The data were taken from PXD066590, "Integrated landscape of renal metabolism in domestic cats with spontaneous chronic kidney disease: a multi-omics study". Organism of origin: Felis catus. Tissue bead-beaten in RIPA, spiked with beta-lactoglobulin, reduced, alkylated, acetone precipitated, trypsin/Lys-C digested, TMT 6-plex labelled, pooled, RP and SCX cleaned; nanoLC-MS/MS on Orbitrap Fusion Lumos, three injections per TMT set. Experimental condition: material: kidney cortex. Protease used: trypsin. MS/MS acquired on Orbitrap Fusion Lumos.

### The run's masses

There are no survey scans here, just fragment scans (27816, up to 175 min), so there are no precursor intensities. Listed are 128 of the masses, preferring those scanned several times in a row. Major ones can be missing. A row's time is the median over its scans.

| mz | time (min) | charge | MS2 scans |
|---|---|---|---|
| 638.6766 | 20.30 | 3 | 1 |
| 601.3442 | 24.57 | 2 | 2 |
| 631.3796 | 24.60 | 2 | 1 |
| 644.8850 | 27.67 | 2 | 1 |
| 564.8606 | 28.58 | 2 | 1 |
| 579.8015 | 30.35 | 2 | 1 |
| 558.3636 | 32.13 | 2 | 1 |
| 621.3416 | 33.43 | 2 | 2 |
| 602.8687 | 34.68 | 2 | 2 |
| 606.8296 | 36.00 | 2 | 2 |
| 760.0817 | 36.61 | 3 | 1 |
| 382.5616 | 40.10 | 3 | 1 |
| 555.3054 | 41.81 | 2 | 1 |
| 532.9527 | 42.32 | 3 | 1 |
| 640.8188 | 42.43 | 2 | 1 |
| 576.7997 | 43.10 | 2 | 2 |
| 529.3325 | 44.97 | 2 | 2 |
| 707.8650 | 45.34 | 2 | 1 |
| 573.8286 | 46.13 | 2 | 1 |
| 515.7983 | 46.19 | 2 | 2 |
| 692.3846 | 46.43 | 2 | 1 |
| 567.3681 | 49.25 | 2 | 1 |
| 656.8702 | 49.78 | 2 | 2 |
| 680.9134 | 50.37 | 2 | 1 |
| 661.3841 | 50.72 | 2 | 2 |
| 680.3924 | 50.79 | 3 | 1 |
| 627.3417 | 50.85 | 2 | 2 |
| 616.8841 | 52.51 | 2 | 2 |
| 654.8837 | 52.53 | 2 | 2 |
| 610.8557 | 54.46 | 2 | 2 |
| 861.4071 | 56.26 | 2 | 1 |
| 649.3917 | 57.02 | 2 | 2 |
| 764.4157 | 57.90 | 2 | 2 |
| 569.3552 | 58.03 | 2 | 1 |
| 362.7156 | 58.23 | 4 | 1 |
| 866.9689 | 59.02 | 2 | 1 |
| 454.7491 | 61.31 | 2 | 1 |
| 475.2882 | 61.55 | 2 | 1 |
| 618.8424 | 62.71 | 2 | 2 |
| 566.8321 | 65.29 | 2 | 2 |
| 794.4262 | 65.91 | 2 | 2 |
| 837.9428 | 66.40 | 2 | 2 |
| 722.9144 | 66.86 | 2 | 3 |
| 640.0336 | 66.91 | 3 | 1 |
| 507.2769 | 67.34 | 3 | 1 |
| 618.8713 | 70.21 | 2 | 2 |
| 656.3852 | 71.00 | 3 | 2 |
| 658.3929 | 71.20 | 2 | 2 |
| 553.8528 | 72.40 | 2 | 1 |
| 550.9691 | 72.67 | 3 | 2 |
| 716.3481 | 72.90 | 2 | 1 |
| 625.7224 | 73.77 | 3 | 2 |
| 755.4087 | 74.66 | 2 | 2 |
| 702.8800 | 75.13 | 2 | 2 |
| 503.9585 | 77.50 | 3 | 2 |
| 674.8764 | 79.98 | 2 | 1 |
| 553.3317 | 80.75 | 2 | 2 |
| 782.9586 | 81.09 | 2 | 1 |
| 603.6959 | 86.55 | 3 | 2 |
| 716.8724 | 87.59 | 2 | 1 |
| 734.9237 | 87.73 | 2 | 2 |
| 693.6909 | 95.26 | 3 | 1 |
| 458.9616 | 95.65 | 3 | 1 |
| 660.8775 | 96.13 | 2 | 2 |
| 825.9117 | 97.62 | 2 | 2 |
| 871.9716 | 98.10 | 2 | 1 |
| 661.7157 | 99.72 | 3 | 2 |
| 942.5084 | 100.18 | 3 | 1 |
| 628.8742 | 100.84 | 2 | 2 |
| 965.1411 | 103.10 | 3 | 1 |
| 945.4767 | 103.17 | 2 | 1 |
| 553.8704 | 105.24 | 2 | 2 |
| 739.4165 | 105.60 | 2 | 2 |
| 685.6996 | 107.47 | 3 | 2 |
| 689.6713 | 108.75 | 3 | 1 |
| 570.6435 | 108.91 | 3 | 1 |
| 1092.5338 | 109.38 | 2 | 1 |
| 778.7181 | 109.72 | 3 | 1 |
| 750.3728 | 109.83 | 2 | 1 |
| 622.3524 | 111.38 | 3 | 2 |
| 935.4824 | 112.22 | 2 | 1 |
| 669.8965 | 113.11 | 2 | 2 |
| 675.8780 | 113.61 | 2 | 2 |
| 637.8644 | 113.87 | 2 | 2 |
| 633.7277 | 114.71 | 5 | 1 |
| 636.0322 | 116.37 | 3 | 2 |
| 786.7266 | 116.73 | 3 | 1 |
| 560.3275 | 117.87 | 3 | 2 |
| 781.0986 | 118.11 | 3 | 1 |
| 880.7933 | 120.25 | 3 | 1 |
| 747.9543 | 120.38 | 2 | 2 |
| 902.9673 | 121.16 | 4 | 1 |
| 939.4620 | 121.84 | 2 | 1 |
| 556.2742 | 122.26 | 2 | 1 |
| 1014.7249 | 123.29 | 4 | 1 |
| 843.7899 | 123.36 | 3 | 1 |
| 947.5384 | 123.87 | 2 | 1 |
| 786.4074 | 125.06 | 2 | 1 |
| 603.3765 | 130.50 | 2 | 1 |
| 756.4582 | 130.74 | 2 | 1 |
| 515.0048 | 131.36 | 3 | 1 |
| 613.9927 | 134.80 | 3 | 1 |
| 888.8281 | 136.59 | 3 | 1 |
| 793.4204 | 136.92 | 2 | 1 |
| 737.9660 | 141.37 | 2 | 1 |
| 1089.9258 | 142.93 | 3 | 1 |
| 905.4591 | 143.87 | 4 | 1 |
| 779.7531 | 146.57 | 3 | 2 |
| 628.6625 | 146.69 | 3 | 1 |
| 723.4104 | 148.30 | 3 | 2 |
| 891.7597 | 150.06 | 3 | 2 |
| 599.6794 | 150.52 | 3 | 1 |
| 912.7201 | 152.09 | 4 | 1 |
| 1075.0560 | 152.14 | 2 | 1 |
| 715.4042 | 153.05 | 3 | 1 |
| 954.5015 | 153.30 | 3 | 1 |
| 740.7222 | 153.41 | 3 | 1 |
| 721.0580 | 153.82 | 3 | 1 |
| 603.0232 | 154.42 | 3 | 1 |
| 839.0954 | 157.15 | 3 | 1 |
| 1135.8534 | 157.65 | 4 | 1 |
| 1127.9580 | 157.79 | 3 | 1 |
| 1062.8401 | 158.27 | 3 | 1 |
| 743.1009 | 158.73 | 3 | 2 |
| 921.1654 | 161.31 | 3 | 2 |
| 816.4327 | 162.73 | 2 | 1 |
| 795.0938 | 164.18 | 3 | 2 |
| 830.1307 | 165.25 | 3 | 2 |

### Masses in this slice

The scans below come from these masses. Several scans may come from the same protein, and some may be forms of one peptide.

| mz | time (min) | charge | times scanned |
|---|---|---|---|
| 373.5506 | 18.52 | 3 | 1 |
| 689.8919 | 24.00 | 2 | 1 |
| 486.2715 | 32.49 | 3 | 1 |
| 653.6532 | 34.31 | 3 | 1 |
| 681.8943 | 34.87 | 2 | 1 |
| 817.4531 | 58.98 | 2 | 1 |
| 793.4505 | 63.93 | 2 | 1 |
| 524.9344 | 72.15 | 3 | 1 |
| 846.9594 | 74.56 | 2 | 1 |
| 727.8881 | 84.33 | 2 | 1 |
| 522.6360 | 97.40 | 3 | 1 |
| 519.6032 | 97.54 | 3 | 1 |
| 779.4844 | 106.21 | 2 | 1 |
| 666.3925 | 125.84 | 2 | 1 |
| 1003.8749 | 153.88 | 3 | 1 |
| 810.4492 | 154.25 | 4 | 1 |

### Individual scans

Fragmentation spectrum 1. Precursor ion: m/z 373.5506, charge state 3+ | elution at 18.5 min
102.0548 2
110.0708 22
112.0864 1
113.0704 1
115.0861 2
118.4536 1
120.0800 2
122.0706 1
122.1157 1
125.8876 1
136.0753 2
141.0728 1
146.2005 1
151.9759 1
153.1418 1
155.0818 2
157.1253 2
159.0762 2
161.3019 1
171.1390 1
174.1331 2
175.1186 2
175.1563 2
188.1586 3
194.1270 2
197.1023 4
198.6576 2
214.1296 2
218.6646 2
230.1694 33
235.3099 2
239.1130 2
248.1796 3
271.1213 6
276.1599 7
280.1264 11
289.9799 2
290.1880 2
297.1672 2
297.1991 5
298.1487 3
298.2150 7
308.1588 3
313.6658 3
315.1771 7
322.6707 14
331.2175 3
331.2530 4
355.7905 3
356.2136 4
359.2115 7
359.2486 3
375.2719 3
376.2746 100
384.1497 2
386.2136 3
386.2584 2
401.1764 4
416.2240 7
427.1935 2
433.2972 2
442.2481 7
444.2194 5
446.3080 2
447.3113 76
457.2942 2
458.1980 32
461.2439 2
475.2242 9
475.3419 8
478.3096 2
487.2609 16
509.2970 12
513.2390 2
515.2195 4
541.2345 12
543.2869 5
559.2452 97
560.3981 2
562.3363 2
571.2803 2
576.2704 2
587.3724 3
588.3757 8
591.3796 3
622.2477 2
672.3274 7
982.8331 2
Leading candidate: TGREDIAK[TMT6plex] (very strong, 99%)
From: Aconitate hydratase, mitochondrial (ACO2, A0ABI8ADN6)
Fragment ions: y1 376.27, b5 559.25, y2 447.31, whole tag 230.17, int GRED 458.20, y7 2+ 509.30, b5-H2O 541.23, b5 2+ 280.13, b6 672.33, b3 315.18, a4 416.22, b5-H2O 2+ 271.12, b4 444.22, int RED 401.18, b3-NH3 298.15, y1-NH3 359.25, y3 560.40, b3-H2O 297.17, b2 159.08, int GR 214.13, immonium E 102.05, b4-NH3 427.19, immonium R-NH3 112.09

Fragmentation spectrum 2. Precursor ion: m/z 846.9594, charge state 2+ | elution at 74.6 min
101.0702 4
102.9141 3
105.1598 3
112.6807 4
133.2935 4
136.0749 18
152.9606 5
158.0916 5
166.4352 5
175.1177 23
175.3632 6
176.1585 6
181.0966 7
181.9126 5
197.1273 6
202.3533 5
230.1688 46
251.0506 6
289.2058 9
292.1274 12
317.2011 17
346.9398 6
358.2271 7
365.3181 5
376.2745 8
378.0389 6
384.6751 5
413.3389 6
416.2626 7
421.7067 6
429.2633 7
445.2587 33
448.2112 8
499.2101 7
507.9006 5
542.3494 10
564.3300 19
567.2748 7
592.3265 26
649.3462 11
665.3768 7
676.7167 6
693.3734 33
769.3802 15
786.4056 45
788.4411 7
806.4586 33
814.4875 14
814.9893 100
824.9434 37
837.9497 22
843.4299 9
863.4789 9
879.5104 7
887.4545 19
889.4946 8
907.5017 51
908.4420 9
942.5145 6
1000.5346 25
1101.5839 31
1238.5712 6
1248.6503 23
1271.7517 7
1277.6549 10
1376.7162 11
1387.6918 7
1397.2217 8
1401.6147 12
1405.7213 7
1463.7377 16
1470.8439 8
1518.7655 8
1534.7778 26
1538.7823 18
Leading candidate: [TMT6plex]-SQFTITPGSEQIR (very strong, 99%)
From: Aconitate hydratase, mitochondrial (ACO2, A0ABI8ADN6)
Fragment ions: b6 907.50, whole tag 230.17, y7 786.41, b2 445.26, b4 693.37, b5 806.46, y10 1101.58, b3 592.33, y9 1000.53, y1 175.12, y11 1248.65, prec-H2O 2+ 837.95, a3 564.33, y8 887.45, b1 317.20, y7-NH3 769.38, y12 1376.72, b10 1277.65, a1 289.21, b6-H2O 889.49, b11 1405.72, a4 665.38, a6 879.51, b5-H2O 788.44, b11-H2O 1387.69, y3 416.26, int PGSEQ 499.21, y1-NH3 158.09, immonium Q 101.07

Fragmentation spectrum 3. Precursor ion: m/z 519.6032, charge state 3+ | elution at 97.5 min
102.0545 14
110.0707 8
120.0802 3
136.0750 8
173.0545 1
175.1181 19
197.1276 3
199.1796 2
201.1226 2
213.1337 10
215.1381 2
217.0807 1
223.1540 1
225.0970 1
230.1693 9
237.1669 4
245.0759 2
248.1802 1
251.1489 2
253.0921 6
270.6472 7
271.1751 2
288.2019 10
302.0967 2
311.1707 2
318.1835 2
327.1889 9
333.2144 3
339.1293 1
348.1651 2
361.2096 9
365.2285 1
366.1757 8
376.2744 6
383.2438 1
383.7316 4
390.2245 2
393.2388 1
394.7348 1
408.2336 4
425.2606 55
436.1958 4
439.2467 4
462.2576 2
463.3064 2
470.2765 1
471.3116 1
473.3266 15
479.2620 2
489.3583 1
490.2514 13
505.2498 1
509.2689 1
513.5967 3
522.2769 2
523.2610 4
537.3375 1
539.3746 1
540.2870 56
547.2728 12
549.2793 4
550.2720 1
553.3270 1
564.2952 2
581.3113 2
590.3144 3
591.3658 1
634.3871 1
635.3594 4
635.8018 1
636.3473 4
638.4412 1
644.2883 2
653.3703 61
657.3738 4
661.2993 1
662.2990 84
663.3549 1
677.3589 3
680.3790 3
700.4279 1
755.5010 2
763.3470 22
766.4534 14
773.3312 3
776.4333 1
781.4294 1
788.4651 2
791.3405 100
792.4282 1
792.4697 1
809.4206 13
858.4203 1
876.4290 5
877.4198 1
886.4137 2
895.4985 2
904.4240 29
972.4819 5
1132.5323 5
Leading candidate: [TMT6plex]-MEGDELLDHLR (very strong, 99%)
From: PNPLA domain-containing protein (MMP23B, A0ABI7YDC0)
Fragment ions: b5 791.34, b4 662.30, y5 653.37, y4 540.29, y3 425.26, b6 904.42, a5 763.35, y1 175.12, y6 766.45, immonium E 102.05, b2 490.25, b3 547.27, y2 288.20, y3 2+ 213.13, y5 2+ 327.19, whole tag 230.17, b1 361.21, immonium H 110.07, int LDH 366.18, y4 2+ 270.65, int DH 253.09, a6 876.43, b8 1132.53, y6 2+ 383.73, y5-H2O 635.36, y7-H2O 2+ 439.25, y4-NH3 523.26, y3-NH3 408.23, y5-NH3 636.35, b5-H2O 773.33, a1 333.21, prec-H2O 3+ 513.60, y7 895.50, y5-H2O 2+ 318.18, int HL 251.15, y2-NH3 271.18, int DE 245.08, int LLDH 479.26, b4-H2O 644.29, b6-H2O 886.41, y4-H2O 522.28, int EGD 302.10, a2 462.26, int DH-CO 225.10, int GD 173.05, int HL-CO 223.15, int DE-CO 217.08
Likely also present: [TMT6plex]-TYSVEYLPK[TMT6plex]/3 at m/z 519.97, with y1 376.27, y2 473.33, b3 581.31, b4 680.38, b5 809.42, b6 972.48

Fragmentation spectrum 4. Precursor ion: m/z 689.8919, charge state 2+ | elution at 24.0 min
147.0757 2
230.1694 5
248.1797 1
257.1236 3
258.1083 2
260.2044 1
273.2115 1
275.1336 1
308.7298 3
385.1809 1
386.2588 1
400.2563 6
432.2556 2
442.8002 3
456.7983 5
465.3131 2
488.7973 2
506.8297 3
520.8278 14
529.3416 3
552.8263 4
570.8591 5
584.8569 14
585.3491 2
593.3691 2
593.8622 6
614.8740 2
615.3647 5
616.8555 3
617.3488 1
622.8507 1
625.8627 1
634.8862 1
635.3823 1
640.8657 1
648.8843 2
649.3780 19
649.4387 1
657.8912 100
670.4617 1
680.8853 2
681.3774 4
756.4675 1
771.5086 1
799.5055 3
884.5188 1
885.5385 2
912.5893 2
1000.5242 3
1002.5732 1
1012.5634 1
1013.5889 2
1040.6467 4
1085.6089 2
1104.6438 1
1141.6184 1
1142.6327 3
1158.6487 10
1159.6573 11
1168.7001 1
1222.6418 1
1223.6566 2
Leading candidate: [TMT6plex]-M[Oxidation]K[TMT6plex]ELQQQ (strong, 90%)
From: Aconitate hydratase, mitochondrial (ACO2, A0ABI8ADN6)
Fragment ions: prec-CH4SO 2+ 657.89, whole tag 230.17, b5 2+ 552.83, b5-CH4SO 1040.65, prec-NH3 2+ 681.38, y2-H2O 257.12, b3-CH4SO 799.51, b6 2+ 616.86, prec-H2O 2+ 680.89, y1 147.08, b4-CH4SO 912.59, b4 2+ 488.80, y2-NH3 258.11, y6 1002.57, y2 275.13, b6-CH4SO 1168.70, b5 1104.64, y3-H2O 385.18, b2-CH4SO 670.46

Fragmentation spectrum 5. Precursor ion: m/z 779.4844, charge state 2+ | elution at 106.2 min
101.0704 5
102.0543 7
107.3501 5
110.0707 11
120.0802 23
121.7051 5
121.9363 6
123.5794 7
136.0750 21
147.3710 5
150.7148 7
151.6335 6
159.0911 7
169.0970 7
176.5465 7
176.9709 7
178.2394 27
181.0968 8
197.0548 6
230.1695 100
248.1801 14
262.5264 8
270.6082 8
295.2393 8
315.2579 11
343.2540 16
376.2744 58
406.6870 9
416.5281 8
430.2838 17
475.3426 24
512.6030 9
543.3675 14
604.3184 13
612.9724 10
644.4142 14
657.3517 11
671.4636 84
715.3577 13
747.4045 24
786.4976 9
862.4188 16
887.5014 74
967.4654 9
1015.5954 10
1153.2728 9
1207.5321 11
Leading candidate: [TMT6plex]-LSLTQDPVVK[TMT6plex] (very strong, 99%)
From: Heat shock protein family A (Hsp70) member 4 like (HSPA4L, A0ABI7XGG8)
Fragment ions: whole tag 230.17, y4 671.46, b6 887.50, y1 376.27, y2 475.34, b2 430.28, b1 343.25, b4 644.41, b3 543.37, a1 315.26, y7 1015.60, y5 786.50, immonium Q 101.07

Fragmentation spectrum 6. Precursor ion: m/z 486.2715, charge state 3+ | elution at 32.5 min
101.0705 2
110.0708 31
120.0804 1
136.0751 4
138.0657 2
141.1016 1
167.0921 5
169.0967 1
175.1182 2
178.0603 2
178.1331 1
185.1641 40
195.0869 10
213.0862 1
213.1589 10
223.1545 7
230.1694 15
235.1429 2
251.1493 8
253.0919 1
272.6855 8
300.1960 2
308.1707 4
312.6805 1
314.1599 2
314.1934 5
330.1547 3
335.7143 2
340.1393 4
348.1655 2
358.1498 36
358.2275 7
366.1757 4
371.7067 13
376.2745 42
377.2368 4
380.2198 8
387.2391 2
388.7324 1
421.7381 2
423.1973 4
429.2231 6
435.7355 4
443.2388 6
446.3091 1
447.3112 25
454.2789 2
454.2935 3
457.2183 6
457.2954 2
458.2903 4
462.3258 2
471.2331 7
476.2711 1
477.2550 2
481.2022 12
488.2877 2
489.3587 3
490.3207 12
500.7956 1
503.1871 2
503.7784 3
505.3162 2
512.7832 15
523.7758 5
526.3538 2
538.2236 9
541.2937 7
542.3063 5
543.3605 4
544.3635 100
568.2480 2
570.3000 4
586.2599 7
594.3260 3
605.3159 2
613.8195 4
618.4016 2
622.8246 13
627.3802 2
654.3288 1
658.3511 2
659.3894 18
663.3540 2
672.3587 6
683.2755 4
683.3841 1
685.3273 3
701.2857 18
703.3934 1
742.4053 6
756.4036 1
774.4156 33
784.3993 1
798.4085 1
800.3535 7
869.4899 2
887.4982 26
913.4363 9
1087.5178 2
Leading candidate: IVYGHLDDPAK[TMT6plex] (very strong, 99%)
From: Aconitate hydratase, mitochondrial (ACO2, A0ABI8ADN6)
Fragment ions: y3 544.36, y1 376.27, a2 185.16, int YGH 358.15, y5 774.42, immonium H 110.07, y6 887.50, y2 447.31, y4 659.39, whole tag 230.17, y7 2+ 512.78, y9 2+ 622.82, int HLDD 481.20, int GH 195.09, b2 213.16, b8 913.44, int HL 251.15, y3 2+ 272.69, y8 2+ 541.29, int YGHL 471.23, int HL-CO 223.15, y10 2+ 672.36, b8 2+ 457.22, int GH-CO 167.09, a5 542.31, int GHL 308.17, y6-NH3 2+ 435.74, int HLD 366.18, y9-H2O 2+ 613.82, b5 570.30, immonium Y 136.08, int GHLD 423.20, y7-H2O 2+ 503.78, y3-H2O 526.35, y6-H2O 869.49, y10-H2O 2+ 663.35, b7 798.41, int PA 169.10, int PA-CO 141.10, b6 683.38, int DP 213.09, y5-H2O 756.40

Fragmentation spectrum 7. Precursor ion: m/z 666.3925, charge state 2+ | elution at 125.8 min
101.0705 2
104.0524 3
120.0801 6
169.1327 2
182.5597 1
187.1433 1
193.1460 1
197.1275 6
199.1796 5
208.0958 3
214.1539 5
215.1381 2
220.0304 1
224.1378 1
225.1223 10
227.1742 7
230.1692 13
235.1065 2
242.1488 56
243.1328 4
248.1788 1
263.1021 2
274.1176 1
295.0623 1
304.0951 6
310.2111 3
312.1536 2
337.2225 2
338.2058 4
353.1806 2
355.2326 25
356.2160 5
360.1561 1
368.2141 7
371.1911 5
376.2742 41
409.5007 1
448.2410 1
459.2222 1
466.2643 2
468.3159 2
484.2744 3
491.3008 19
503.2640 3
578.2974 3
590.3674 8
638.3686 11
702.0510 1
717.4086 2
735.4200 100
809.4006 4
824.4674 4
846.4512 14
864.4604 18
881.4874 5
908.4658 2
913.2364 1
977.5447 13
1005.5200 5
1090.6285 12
Leading candidate: LQLLEPFDK[TMT6plex] (very strong, 99%)
From: Aconitate hydratase, mitochondrial (ACO2, A0ABI8ADN6)
Fragment ions: y4 735.42, b2 242.15, y1 376.27, b3 355.23, y2 491.30, y5 864.46, y5-H2O 846.45, y6 977.54, whole tag 230.17, y7 1090.63, y3 638.37, b2-NH3 225.12, y4 2+ 368.21, int LL 227.17, immonium F 120.08, int LLE 356.22, a2 214.15, int LL-CO 199.18, b3-NH3 338.21, int LE 243.13, int QLLE 484.27, b3-H2O 337.22, b4 468.32, int FD-CO 235.11, immonium Q 101.07, int LE-CO 215.14, y4-H2O 717.41, int FD 263.10, b2-H2O 224.14, int PFD 360.16

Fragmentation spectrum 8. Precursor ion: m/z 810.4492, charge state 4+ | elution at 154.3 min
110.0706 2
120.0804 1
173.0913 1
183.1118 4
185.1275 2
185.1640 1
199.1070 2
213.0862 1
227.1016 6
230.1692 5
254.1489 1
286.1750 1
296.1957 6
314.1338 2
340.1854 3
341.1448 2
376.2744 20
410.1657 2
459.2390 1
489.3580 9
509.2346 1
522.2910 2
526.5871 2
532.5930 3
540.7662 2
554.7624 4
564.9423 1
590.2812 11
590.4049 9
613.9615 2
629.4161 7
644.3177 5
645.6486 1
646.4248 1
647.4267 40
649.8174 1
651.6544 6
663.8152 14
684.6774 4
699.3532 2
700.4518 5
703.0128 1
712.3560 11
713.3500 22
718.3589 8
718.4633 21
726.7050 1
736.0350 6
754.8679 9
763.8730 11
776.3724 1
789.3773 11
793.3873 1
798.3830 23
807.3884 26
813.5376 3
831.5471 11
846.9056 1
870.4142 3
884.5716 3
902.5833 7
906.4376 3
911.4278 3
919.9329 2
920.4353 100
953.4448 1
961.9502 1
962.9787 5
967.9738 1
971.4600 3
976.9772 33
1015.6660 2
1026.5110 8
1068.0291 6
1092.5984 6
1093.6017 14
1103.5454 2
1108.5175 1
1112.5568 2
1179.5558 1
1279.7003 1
Leading candidate: [TMT6plex]-NDANPETHAFVTSPEIVTALAIAGTLK[TMT6plex] (very strong, 99%)
From: Aconitate hydratase, mitochondrial (ACO2, A0ABI8ADN6)
Fragment ions: b15 2+ 920.44, y4 647.43, b16 2+ 976.98, b13 2+ 807.39, b13-H2O 2+ 798.38, b11 2+ 713.35, y5 718.46, y1 376.27, b10 2+ 663.82, b9 2+ 590.28, y6 831.55, b12 2+ 763.87, b12-H2O 2+ 754.87, y2 489.36, y3 590.40, b17 2+ 1026.51, y4-H2O 629.42, y7 902.58, int PE 227.10, b18-H2O 2+ 1068.03, y12 2+ 700.45, whole tag 230.17, b4 644.32, b8 2+ 554.76, b7 971.46, b15-H2O 2+ 911.43, y6-H2O 813.54, y7-H2O 884.57, b6 870.41, int PEI 340.19, y8 1015.67, immonium H 110.07, b19-H2O 2+ 1103.55, int NPE 341.14, int AL 185.13, b19 2+ 1112.56, int PE-CO 199.11, int SPE 314.13, b7-H2O 953.44, b9 1179.56, b8 1108.52, int TA 173.09, int TAL 286.18, b16-H2O 2+ 967.97, immonium F 120.08, b2 459.24, b14-H2O 2+ 846.91

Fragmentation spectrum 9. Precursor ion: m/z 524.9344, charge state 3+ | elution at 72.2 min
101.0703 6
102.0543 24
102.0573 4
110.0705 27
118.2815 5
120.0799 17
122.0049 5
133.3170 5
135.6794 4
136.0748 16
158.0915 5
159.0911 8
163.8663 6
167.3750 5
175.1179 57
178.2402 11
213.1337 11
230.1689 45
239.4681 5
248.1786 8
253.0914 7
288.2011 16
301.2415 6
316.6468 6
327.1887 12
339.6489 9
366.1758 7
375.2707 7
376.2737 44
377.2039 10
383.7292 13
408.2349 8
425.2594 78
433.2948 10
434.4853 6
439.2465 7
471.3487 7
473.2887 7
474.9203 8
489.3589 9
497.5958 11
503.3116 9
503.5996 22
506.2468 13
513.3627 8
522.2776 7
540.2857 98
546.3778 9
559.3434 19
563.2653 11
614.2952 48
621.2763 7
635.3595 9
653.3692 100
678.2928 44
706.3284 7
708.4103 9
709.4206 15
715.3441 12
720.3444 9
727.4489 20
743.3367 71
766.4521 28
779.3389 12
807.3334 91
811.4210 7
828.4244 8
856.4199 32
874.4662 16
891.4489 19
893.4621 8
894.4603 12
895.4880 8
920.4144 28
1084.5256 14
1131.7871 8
Compared with scan 3, this peptide measures about 15.99 Da heavier. Shared peaks include that scan's y3, y3 2+, y4, y5, y5 2+, y6, y6 2+ and y7. Moved by the same mass: scan 3's b1 to 377.20, b2 to 506.25, b3 to 563.27, b4 to 678.29, b5 to 807.33.
Leading candidate: [TMT6plex]-M[Oxidation]EGDELLDHLR (very strong, 99%)
From: PNPLA domain-containing protein (MMP23B, A0ABI7YDC0)
Fragment ions: y5 653.37, y4 540.29, b5 807.33, y3 425.26, b5-CH4SO 743.34, y1 175.12, b4-CH4SO 614.30, whole tag 230.17, b4 678.29, b6-CH4SO 856.42, y6 766.45, b6 920.41, immonium H 110.07, immonium E 102.05, prec-CH4SO 3+ 503.60, y2 288.20, b8-CH4SO 1084.53, b2 506.25, y6 2+ 383.73, a5 779.34, y5 2+ 327.19, y3 2+ 213.13, b3 563.27, b1 377.20, y5-H2O 635.36, y7 895.49, y3-NH3 408.23, y7-H2O 2+ 439.25, y4-H2O 522.28, int LDH 366.18, int DH 253.09, y1-NH3 158.09

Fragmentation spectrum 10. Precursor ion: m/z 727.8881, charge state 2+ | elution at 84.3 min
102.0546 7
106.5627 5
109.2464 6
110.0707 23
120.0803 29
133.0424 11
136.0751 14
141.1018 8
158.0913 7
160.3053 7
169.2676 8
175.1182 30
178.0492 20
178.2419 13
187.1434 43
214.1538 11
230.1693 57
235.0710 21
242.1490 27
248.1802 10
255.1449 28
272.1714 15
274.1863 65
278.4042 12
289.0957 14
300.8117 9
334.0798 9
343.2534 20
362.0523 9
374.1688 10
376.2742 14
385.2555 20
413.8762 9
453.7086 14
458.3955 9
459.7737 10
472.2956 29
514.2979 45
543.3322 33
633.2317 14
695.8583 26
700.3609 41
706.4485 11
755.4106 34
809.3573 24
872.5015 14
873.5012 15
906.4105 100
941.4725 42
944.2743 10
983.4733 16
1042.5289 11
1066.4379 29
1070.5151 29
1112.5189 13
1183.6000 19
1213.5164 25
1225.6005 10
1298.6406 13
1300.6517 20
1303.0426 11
Leading candidate: [TMT6plex]-LEAPDADELPR (very strong, 99%)
From: Aconitate hydratase, mitochondrial (ACO2, A0ABI8ADN6)
Fragment ions: whole tag 230.17, y4 514.30, b7 941.47, y6 700.36, b5 755.41, b3 543.33, y1 175.12, b8 1070.52, b2 472.30, y2-NH3 255.14, b1 343.25, y3 385.26, b9 1183.60, y9 983.47, y2 272.17, y10 1112.52, a8 1042.53, y1-NH3 158.09, immonium E 102.05

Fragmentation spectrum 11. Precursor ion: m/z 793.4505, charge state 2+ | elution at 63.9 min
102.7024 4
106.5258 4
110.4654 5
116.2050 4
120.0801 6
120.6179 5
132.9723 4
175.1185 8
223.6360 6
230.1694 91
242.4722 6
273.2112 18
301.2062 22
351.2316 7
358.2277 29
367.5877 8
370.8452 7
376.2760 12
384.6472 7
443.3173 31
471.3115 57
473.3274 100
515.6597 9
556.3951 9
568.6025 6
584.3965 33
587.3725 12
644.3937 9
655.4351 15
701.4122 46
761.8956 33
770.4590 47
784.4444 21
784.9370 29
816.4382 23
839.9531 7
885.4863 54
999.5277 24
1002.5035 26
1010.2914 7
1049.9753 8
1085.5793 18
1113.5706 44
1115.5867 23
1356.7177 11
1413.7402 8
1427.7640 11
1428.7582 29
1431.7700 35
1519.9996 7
Leading candidate: [TMT6plex]-AGLLADDGGNPK[TMT6plex] (very strong, 99%)
From: FXYD domain-containing ion transport regulator (A0ABI8A4A6)
Fragment ions: y2 473.33, whole tag 230.17, b3 471.31, b7 885.49, b6 770.46, y5 701.41, b10 1113.57, b4 584.40, a3 443.32, b2 358.23, prec-NH3 2+ 784.94, y8 1002.50, b9 999.53, y6 816.44, y9 1115.59, b1 301.21, prec-H2O 2+ 784.44, a10 1085.58, a1 273.21, b5 655.44, y3 587.37, y1 376.28, y4 644.39

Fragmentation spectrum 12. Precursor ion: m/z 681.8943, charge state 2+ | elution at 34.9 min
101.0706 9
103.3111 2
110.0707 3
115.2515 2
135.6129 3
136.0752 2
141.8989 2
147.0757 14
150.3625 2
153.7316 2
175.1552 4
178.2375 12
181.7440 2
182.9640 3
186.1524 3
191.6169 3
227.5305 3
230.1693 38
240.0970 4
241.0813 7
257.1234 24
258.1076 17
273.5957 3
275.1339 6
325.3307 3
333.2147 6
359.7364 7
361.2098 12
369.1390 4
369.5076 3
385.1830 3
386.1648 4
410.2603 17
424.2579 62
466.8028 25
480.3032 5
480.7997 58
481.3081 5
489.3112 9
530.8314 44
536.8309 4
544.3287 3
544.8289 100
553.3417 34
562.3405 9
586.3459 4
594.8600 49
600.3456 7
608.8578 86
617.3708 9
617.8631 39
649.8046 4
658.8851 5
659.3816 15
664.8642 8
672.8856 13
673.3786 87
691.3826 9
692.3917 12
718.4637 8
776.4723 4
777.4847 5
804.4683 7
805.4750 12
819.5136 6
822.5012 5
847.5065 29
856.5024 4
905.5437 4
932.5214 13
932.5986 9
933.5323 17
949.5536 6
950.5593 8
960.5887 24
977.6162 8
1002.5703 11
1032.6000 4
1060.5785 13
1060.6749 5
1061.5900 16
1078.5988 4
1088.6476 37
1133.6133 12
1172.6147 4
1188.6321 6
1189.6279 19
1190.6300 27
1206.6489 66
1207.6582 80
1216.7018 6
Compared with scan 4, this peptide measures about 16.00 Da lighter. Shared peaks include that scan's y1, y2 and y6. Moved by the same mass, divided by the ion's charge: scan 4's b4 2+ to 480.80, b5 to 1088.65, b5 2+ to 544.83, b6 2+ to 608.86.
Leading candidate: [TMT6plex]-MK[TMT6plex]ELQQQ (very strong, 99%)
From: Aconitate hydratase, mitochondrial (ACO2, A0ABI8ADN6)
Fragment ions: b5 2+ 544.83, prec-NH3 2+ 673.38, b6 2+ 608.86, b4 2+ 480.80, whole tag 230.17, b5 1088.65, b3 847.51, y2-H2O 257.12, b4 960.59, y2-NH3 258.11, y1 147.08, prec-H2O 2+ 672.89, b1 361.21, y6 1002.57, a4 932.60, immonium Q 101.07, b2 718.46, b6-NH3 2+ 600.35, b6 1216.70, y2 275.13, a1 333.21, a3 819.51, y3-NH3 386.16, y3-H2O 385.18

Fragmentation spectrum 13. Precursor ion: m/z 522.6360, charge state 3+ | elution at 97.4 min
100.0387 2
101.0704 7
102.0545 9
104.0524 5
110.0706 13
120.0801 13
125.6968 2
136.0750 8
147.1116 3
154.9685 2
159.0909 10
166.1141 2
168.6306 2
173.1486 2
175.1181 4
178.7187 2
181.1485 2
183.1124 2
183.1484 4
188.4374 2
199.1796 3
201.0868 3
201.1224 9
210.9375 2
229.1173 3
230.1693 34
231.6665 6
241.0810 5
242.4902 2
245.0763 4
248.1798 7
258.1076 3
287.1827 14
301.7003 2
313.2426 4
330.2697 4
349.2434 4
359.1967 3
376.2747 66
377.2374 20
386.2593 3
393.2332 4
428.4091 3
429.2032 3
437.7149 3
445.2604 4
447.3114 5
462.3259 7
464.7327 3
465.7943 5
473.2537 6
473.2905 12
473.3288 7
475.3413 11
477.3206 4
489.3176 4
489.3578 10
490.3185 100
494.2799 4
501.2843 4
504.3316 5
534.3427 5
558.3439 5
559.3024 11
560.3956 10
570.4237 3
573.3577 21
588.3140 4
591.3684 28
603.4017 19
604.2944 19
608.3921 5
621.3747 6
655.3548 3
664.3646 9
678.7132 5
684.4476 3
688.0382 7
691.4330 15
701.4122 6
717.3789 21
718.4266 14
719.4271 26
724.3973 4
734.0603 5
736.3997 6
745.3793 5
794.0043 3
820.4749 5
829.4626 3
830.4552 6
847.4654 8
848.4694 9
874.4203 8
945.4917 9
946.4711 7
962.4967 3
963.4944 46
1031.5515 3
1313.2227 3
Leading candidate: [TMT6plex]-FITQEDLNK[TMT6plex] (very strong, 99%)
From: Heat shock protein family A (Hsp70) member 4 like (HSPA4L, A0ABI7XGG8)
Fragment ions: b2 490.32, y1 376.27, b6 963.49, whole tag 230.17, b3 591.37, b4 719.43, b3-H2O 573.36, b1 377.24, y3 603.40, a4 691.43, y4 718.43, immonium F 120.08, y2-NH3 473.29, int DL-CO 201.12, immonium E 102.05, b6-H2O 945.49, b5 848.47, y5 847.47, b6-NH3 946.47, immonium Q 101.07, a2 462.33, b4-H2O 701.41, b5-H2O 830.46, a5 820.47, a1 349.24, int ED 245.08, int DL 229.12, y5-H2O 829.46, int QE 258.11

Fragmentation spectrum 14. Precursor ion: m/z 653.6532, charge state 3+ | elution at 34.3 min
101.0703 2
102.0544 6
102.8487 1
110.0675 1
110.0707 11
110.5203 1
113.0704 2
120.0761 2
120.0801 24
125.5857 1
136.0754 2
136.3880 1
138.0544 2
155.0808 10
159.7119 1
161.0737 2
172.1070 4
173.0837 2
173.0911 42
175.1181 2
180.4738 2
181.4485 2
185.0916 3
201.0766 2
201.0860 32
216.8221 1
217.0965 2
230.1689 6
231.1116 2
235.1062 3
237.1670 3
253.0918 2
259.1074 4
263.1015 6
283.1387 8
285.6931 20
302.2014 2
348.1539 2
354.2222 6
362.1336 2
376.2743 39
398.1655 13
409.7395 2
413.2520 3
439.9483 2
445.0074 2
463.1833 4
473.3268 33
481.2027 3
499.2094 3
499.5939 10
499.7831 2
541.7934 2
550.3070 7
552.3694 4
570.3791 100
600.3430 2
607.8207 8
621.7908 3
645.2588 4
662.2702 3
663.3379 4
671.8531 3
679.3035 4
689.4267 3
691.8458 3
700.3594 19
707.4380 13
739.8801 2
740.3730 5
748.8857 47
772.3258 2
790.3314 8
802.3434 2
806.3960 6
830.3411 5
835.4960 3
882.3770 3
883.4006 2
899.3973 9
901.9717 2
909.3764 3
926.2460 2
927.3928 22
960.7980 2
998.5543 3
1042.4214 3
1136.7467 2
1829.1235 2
Leading candidate: AEFDPGQDTYQHPPK[TMT6plex] (very strong, 99%)
From: Aconitate hydratase, mitochondrial (ACO2, A0ABI8ADN6)
Fragment ions: y3 570.38, y11 2+ 748.89, a2 173.09, y1 376.27, y2 473.33, b2 201.09, immonium F 120.08, y3 2+ 285.69, y10 2+ 700.36, int DPGQ 398.17, y4 707.44, immonium H 110.07, int PG 155.08, int PGQ 283.14, y8 2+ 607.82, y7 2+ 550.31, immonium E 102.05, int FD 263.10, whole tag 230.17, y12 2+ 806.40, y4 2+ 354.22, y11-NH3 2+ 740.37, y9-NH3 2+ 663.34, y3-H2O 552.37, b4 463.18, int FD-CO 235.11, y9 2+ 671.85, y4-H2O 689.43, y5 835.50, y6 998.55, y2 2+ 237.17, y10-NH3 2+ 691.85, int PGQDT 499.21, b3 348.15, y11-H2O 2+ 739.88, immonium Q 101.07, y7-NH3 2+ 541.79, immonium Y 136.08, y5-NH3 2+ 409.74, y6 2+ 499.78

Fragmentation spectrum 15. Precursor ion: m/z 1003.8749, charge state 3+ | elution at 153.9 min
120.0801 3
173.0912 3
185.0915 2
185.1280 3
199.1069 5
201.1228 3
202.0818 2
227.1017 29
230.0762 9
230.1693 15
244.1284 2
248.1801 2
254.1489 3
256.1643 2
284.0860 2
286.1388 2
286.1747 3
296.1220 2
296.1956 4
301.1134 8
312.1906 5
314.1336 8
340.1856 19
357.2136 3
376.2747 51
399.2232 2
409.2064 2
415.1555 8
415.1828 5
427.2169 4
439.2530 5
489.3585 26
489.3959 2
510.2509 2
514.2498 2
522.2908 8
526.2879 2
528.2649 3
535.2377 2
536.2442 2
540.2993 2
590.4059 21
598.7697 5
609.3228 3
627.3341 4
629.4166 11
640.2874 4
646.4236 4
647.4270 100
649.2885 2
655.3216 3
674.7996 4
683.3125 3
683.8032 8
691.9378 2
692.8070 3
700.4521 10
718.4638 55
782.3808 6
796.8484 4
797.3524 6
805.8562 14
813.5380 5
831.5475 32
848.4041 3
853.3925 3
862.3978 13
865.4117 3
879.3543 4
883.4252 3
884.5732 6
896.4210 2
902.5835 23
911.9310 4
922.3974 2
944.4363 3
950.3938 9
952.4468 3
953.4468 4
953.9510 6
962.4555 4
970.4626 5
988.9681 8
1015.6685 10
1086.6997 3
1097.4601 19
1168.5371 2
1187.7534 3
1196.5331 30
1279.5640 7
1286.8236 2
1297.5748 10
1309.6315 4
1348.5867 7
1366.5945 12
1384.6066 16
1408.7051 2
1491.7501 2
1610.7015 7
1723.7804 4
Relative to scan 8, the neutral mass is about 229.16 Da lighter. The peaks in common include that scan's y2, y3, y4, y5, y6, y7, y8 and y12 2+. Moved by the same mass, divided by the ion's charge: scan 8's b2 to 230.08, b4 to 415.16, b8 to 879.35, b9 to 950.39, b11 2+ to 598.77.
Leading candidate: NDANPETHAFVTSPEIVTALAIAGTLK[TMT6plex] (very strong, 99%)
From: Aconitate hydratase, mitochondrial (ACO2, A0ABI8ADN6)
Fragment ions: y4 647.43, y5 718.46, y1 376.27, y6 831.55, b11 1196.53, int PE 227.10, y2 489.36, y7 902.58, y3 590.41, int PEI 340.19, b10 1097.46, b13 1384.61, whole tag 230.17, b15 2+ 805.86, b16 2+ 862.40, b13-H2O 1366.59, y4-H2O 629.42, b12 1297.57, y12 2+ 700.45, y8 1015.67, b9 950.39, b2 230.08, b4 415.16, int SPE 314.13, b13-H2O 2+ 683.80, b19-H2O 2+ 988.97, b3 301.11, b12-H2O 1279.56, b15 1610.70, b18-H2O 2+ iso1 953.95, y7-H2O 884.57, b15-H2O 2+ iso1 797.35, int PE-CO 199.11, int TSPE 415.18, b11 2+ 598.77, int PEIV 439.25, y6-H2O 813.54, b17 2+ 911.93, b18-H2O 2+ 953.45, b8 879.35, int SPEI 427.22, b12-H2O 2+ 640.29, b16 1723.78, b18 2+ 962.46, b15-H2O 2+ 796.85, int TAL 286.17, int TALA 357.21, int AL 185.13, int PETHAF 683.31, b13 2+ 692.81, y10 1187.75, int TA 173.09, immonium F 120.08, int VT 201.12, y9 1086.70, b16-H2O 2+ 853.39, a9 922.40, int ALA 256.16, a11 1168.54, int PETHA 536.24, int PEIVT 540.30, b12 2+ 649.29, b3-NH3 284.09, int TSP 286.14, a2 202.08, int SPE-H2O 296.12, int SP 185.09, y11 1286.82, y12-NH3 2+ 691.94

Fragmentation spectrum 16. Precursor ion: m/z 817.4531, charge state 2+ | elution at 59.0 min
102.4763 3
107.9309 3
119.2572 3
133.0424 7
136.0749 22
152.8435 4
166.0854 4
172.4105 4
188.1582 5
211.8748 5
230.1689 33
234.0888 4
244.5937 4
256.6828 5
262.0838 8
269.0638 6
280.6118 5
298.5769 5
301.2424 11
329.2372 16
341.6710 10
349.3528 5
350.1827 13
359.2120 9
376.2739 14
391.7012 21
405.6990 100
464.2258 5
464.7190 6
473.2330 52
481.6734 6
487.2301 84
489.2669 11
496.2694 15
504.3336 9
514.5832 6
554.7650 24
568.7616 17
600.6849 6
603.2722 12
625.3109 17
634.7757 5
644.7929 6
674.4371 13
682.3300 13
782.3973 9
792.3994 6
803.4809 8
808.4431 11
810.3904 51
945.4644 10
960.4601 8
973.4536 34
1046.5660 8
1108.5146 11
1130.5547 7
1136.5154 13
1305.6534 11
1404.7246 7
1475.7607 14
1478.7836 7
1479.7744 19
Leading candidate: [TMT6plex]-VC[Carbamidomethyl]VNEEGIQK[TMT6plex] (strong, 90%)
From: Dihydroxyacetone phosphate acyltransferase (GNPAT, A0ABI7XL19)
Fragment ions: whole tag 230.17, b1 329.24, y1 376.27, y4 674.44, y9 1305.65, a1 301.24, b2 489.27, prec-H2O 2+ 808.44, y2 504.33, b6 960.46, y5 803.48, y7 1046.57, b8 1130.55, immonium C(cam) 133.04

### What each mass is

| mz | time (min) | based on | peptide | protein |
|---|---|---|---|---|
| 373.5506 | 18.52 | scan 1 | TGREDIAK[TMT6plex] | ACO2 |
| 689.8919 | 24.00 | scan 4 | [TMT6plex]-M[Oxidation]K[TMT6plex]ELQQQ | ACO2 |
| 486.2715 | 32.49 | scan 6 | IVYGHLDDPAK[TMT6plex] | ACO2 |
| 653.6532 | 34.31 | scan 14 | AEFDPGQDTYQHPPK[TMT6plex] | ACO2 |
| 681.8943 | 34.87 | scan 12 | [TMT6plex]-MK[TMT6plex]ELQQQ | ACO2 |
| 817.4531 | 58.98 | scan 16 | [TMT6plex]-VC[Carbamidomethyl]VNEEGIQK[TMT6plex] | GNPAT |
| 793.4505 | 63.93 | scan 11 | [TMT6plex]-AGLLADDGGNPK[TMT6plex] | FXYD domain-containing ion transport regulator (A0ABI8A4A6) |
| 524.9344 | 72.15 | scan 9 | [TMT6plex]-M[Oxidation]EGDELLDHLR | MMP23B |
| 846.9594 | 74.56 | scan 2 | [TMT6plex]-SQFTITPGSEQIR | ACO2 |
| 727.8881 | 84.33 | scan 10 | [TMT6plex]-LEAPDADELPR | ACO2 |
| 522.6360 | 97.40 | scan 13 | [TMT6plex]-FITQEDLNK[TMT6plex] | HSPA4L |
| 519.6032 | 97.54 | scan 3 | [TMT6plex]-MEGDELLDHLR | MMP23B |
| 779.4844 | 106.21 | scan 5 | [TMT6plex]-LSLTQDPVVK[TMT6plex] | HSPA4L |
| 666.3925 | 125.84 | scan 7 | LQLLEPFDK[TMT6plex] | ACO2 |
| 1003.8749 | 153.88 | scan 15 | NDANPETHAFVTSPEIVTALAIAGTLK[TMT6plex] | ACO2 |
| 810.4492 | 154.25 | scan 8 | [TMT6plex]-NDANPETHAFVTSPEIVTALAIAGTLK[TMT6plex] | ACO2 |

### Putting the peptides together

- Scans 1, 2, 4, 6, 7, 8, 10, 12, 14 and 15: 8 peptides of Aconitate hydratase, mitochondrial (ACO2, A0ABI8ADN6). These scans cover residues 76-86, 317-324, 419-431, 487-513, 531-556, 572-580 and 782-788 of its 788 residues.
- Scans 5 and 13: 2 peptides of Heat shock protein family A (Hsp70) member 4 like (HSPA4L, A0ABI7XGG8). These scans cover residues 773-781 and 889-898 of its 970 residues.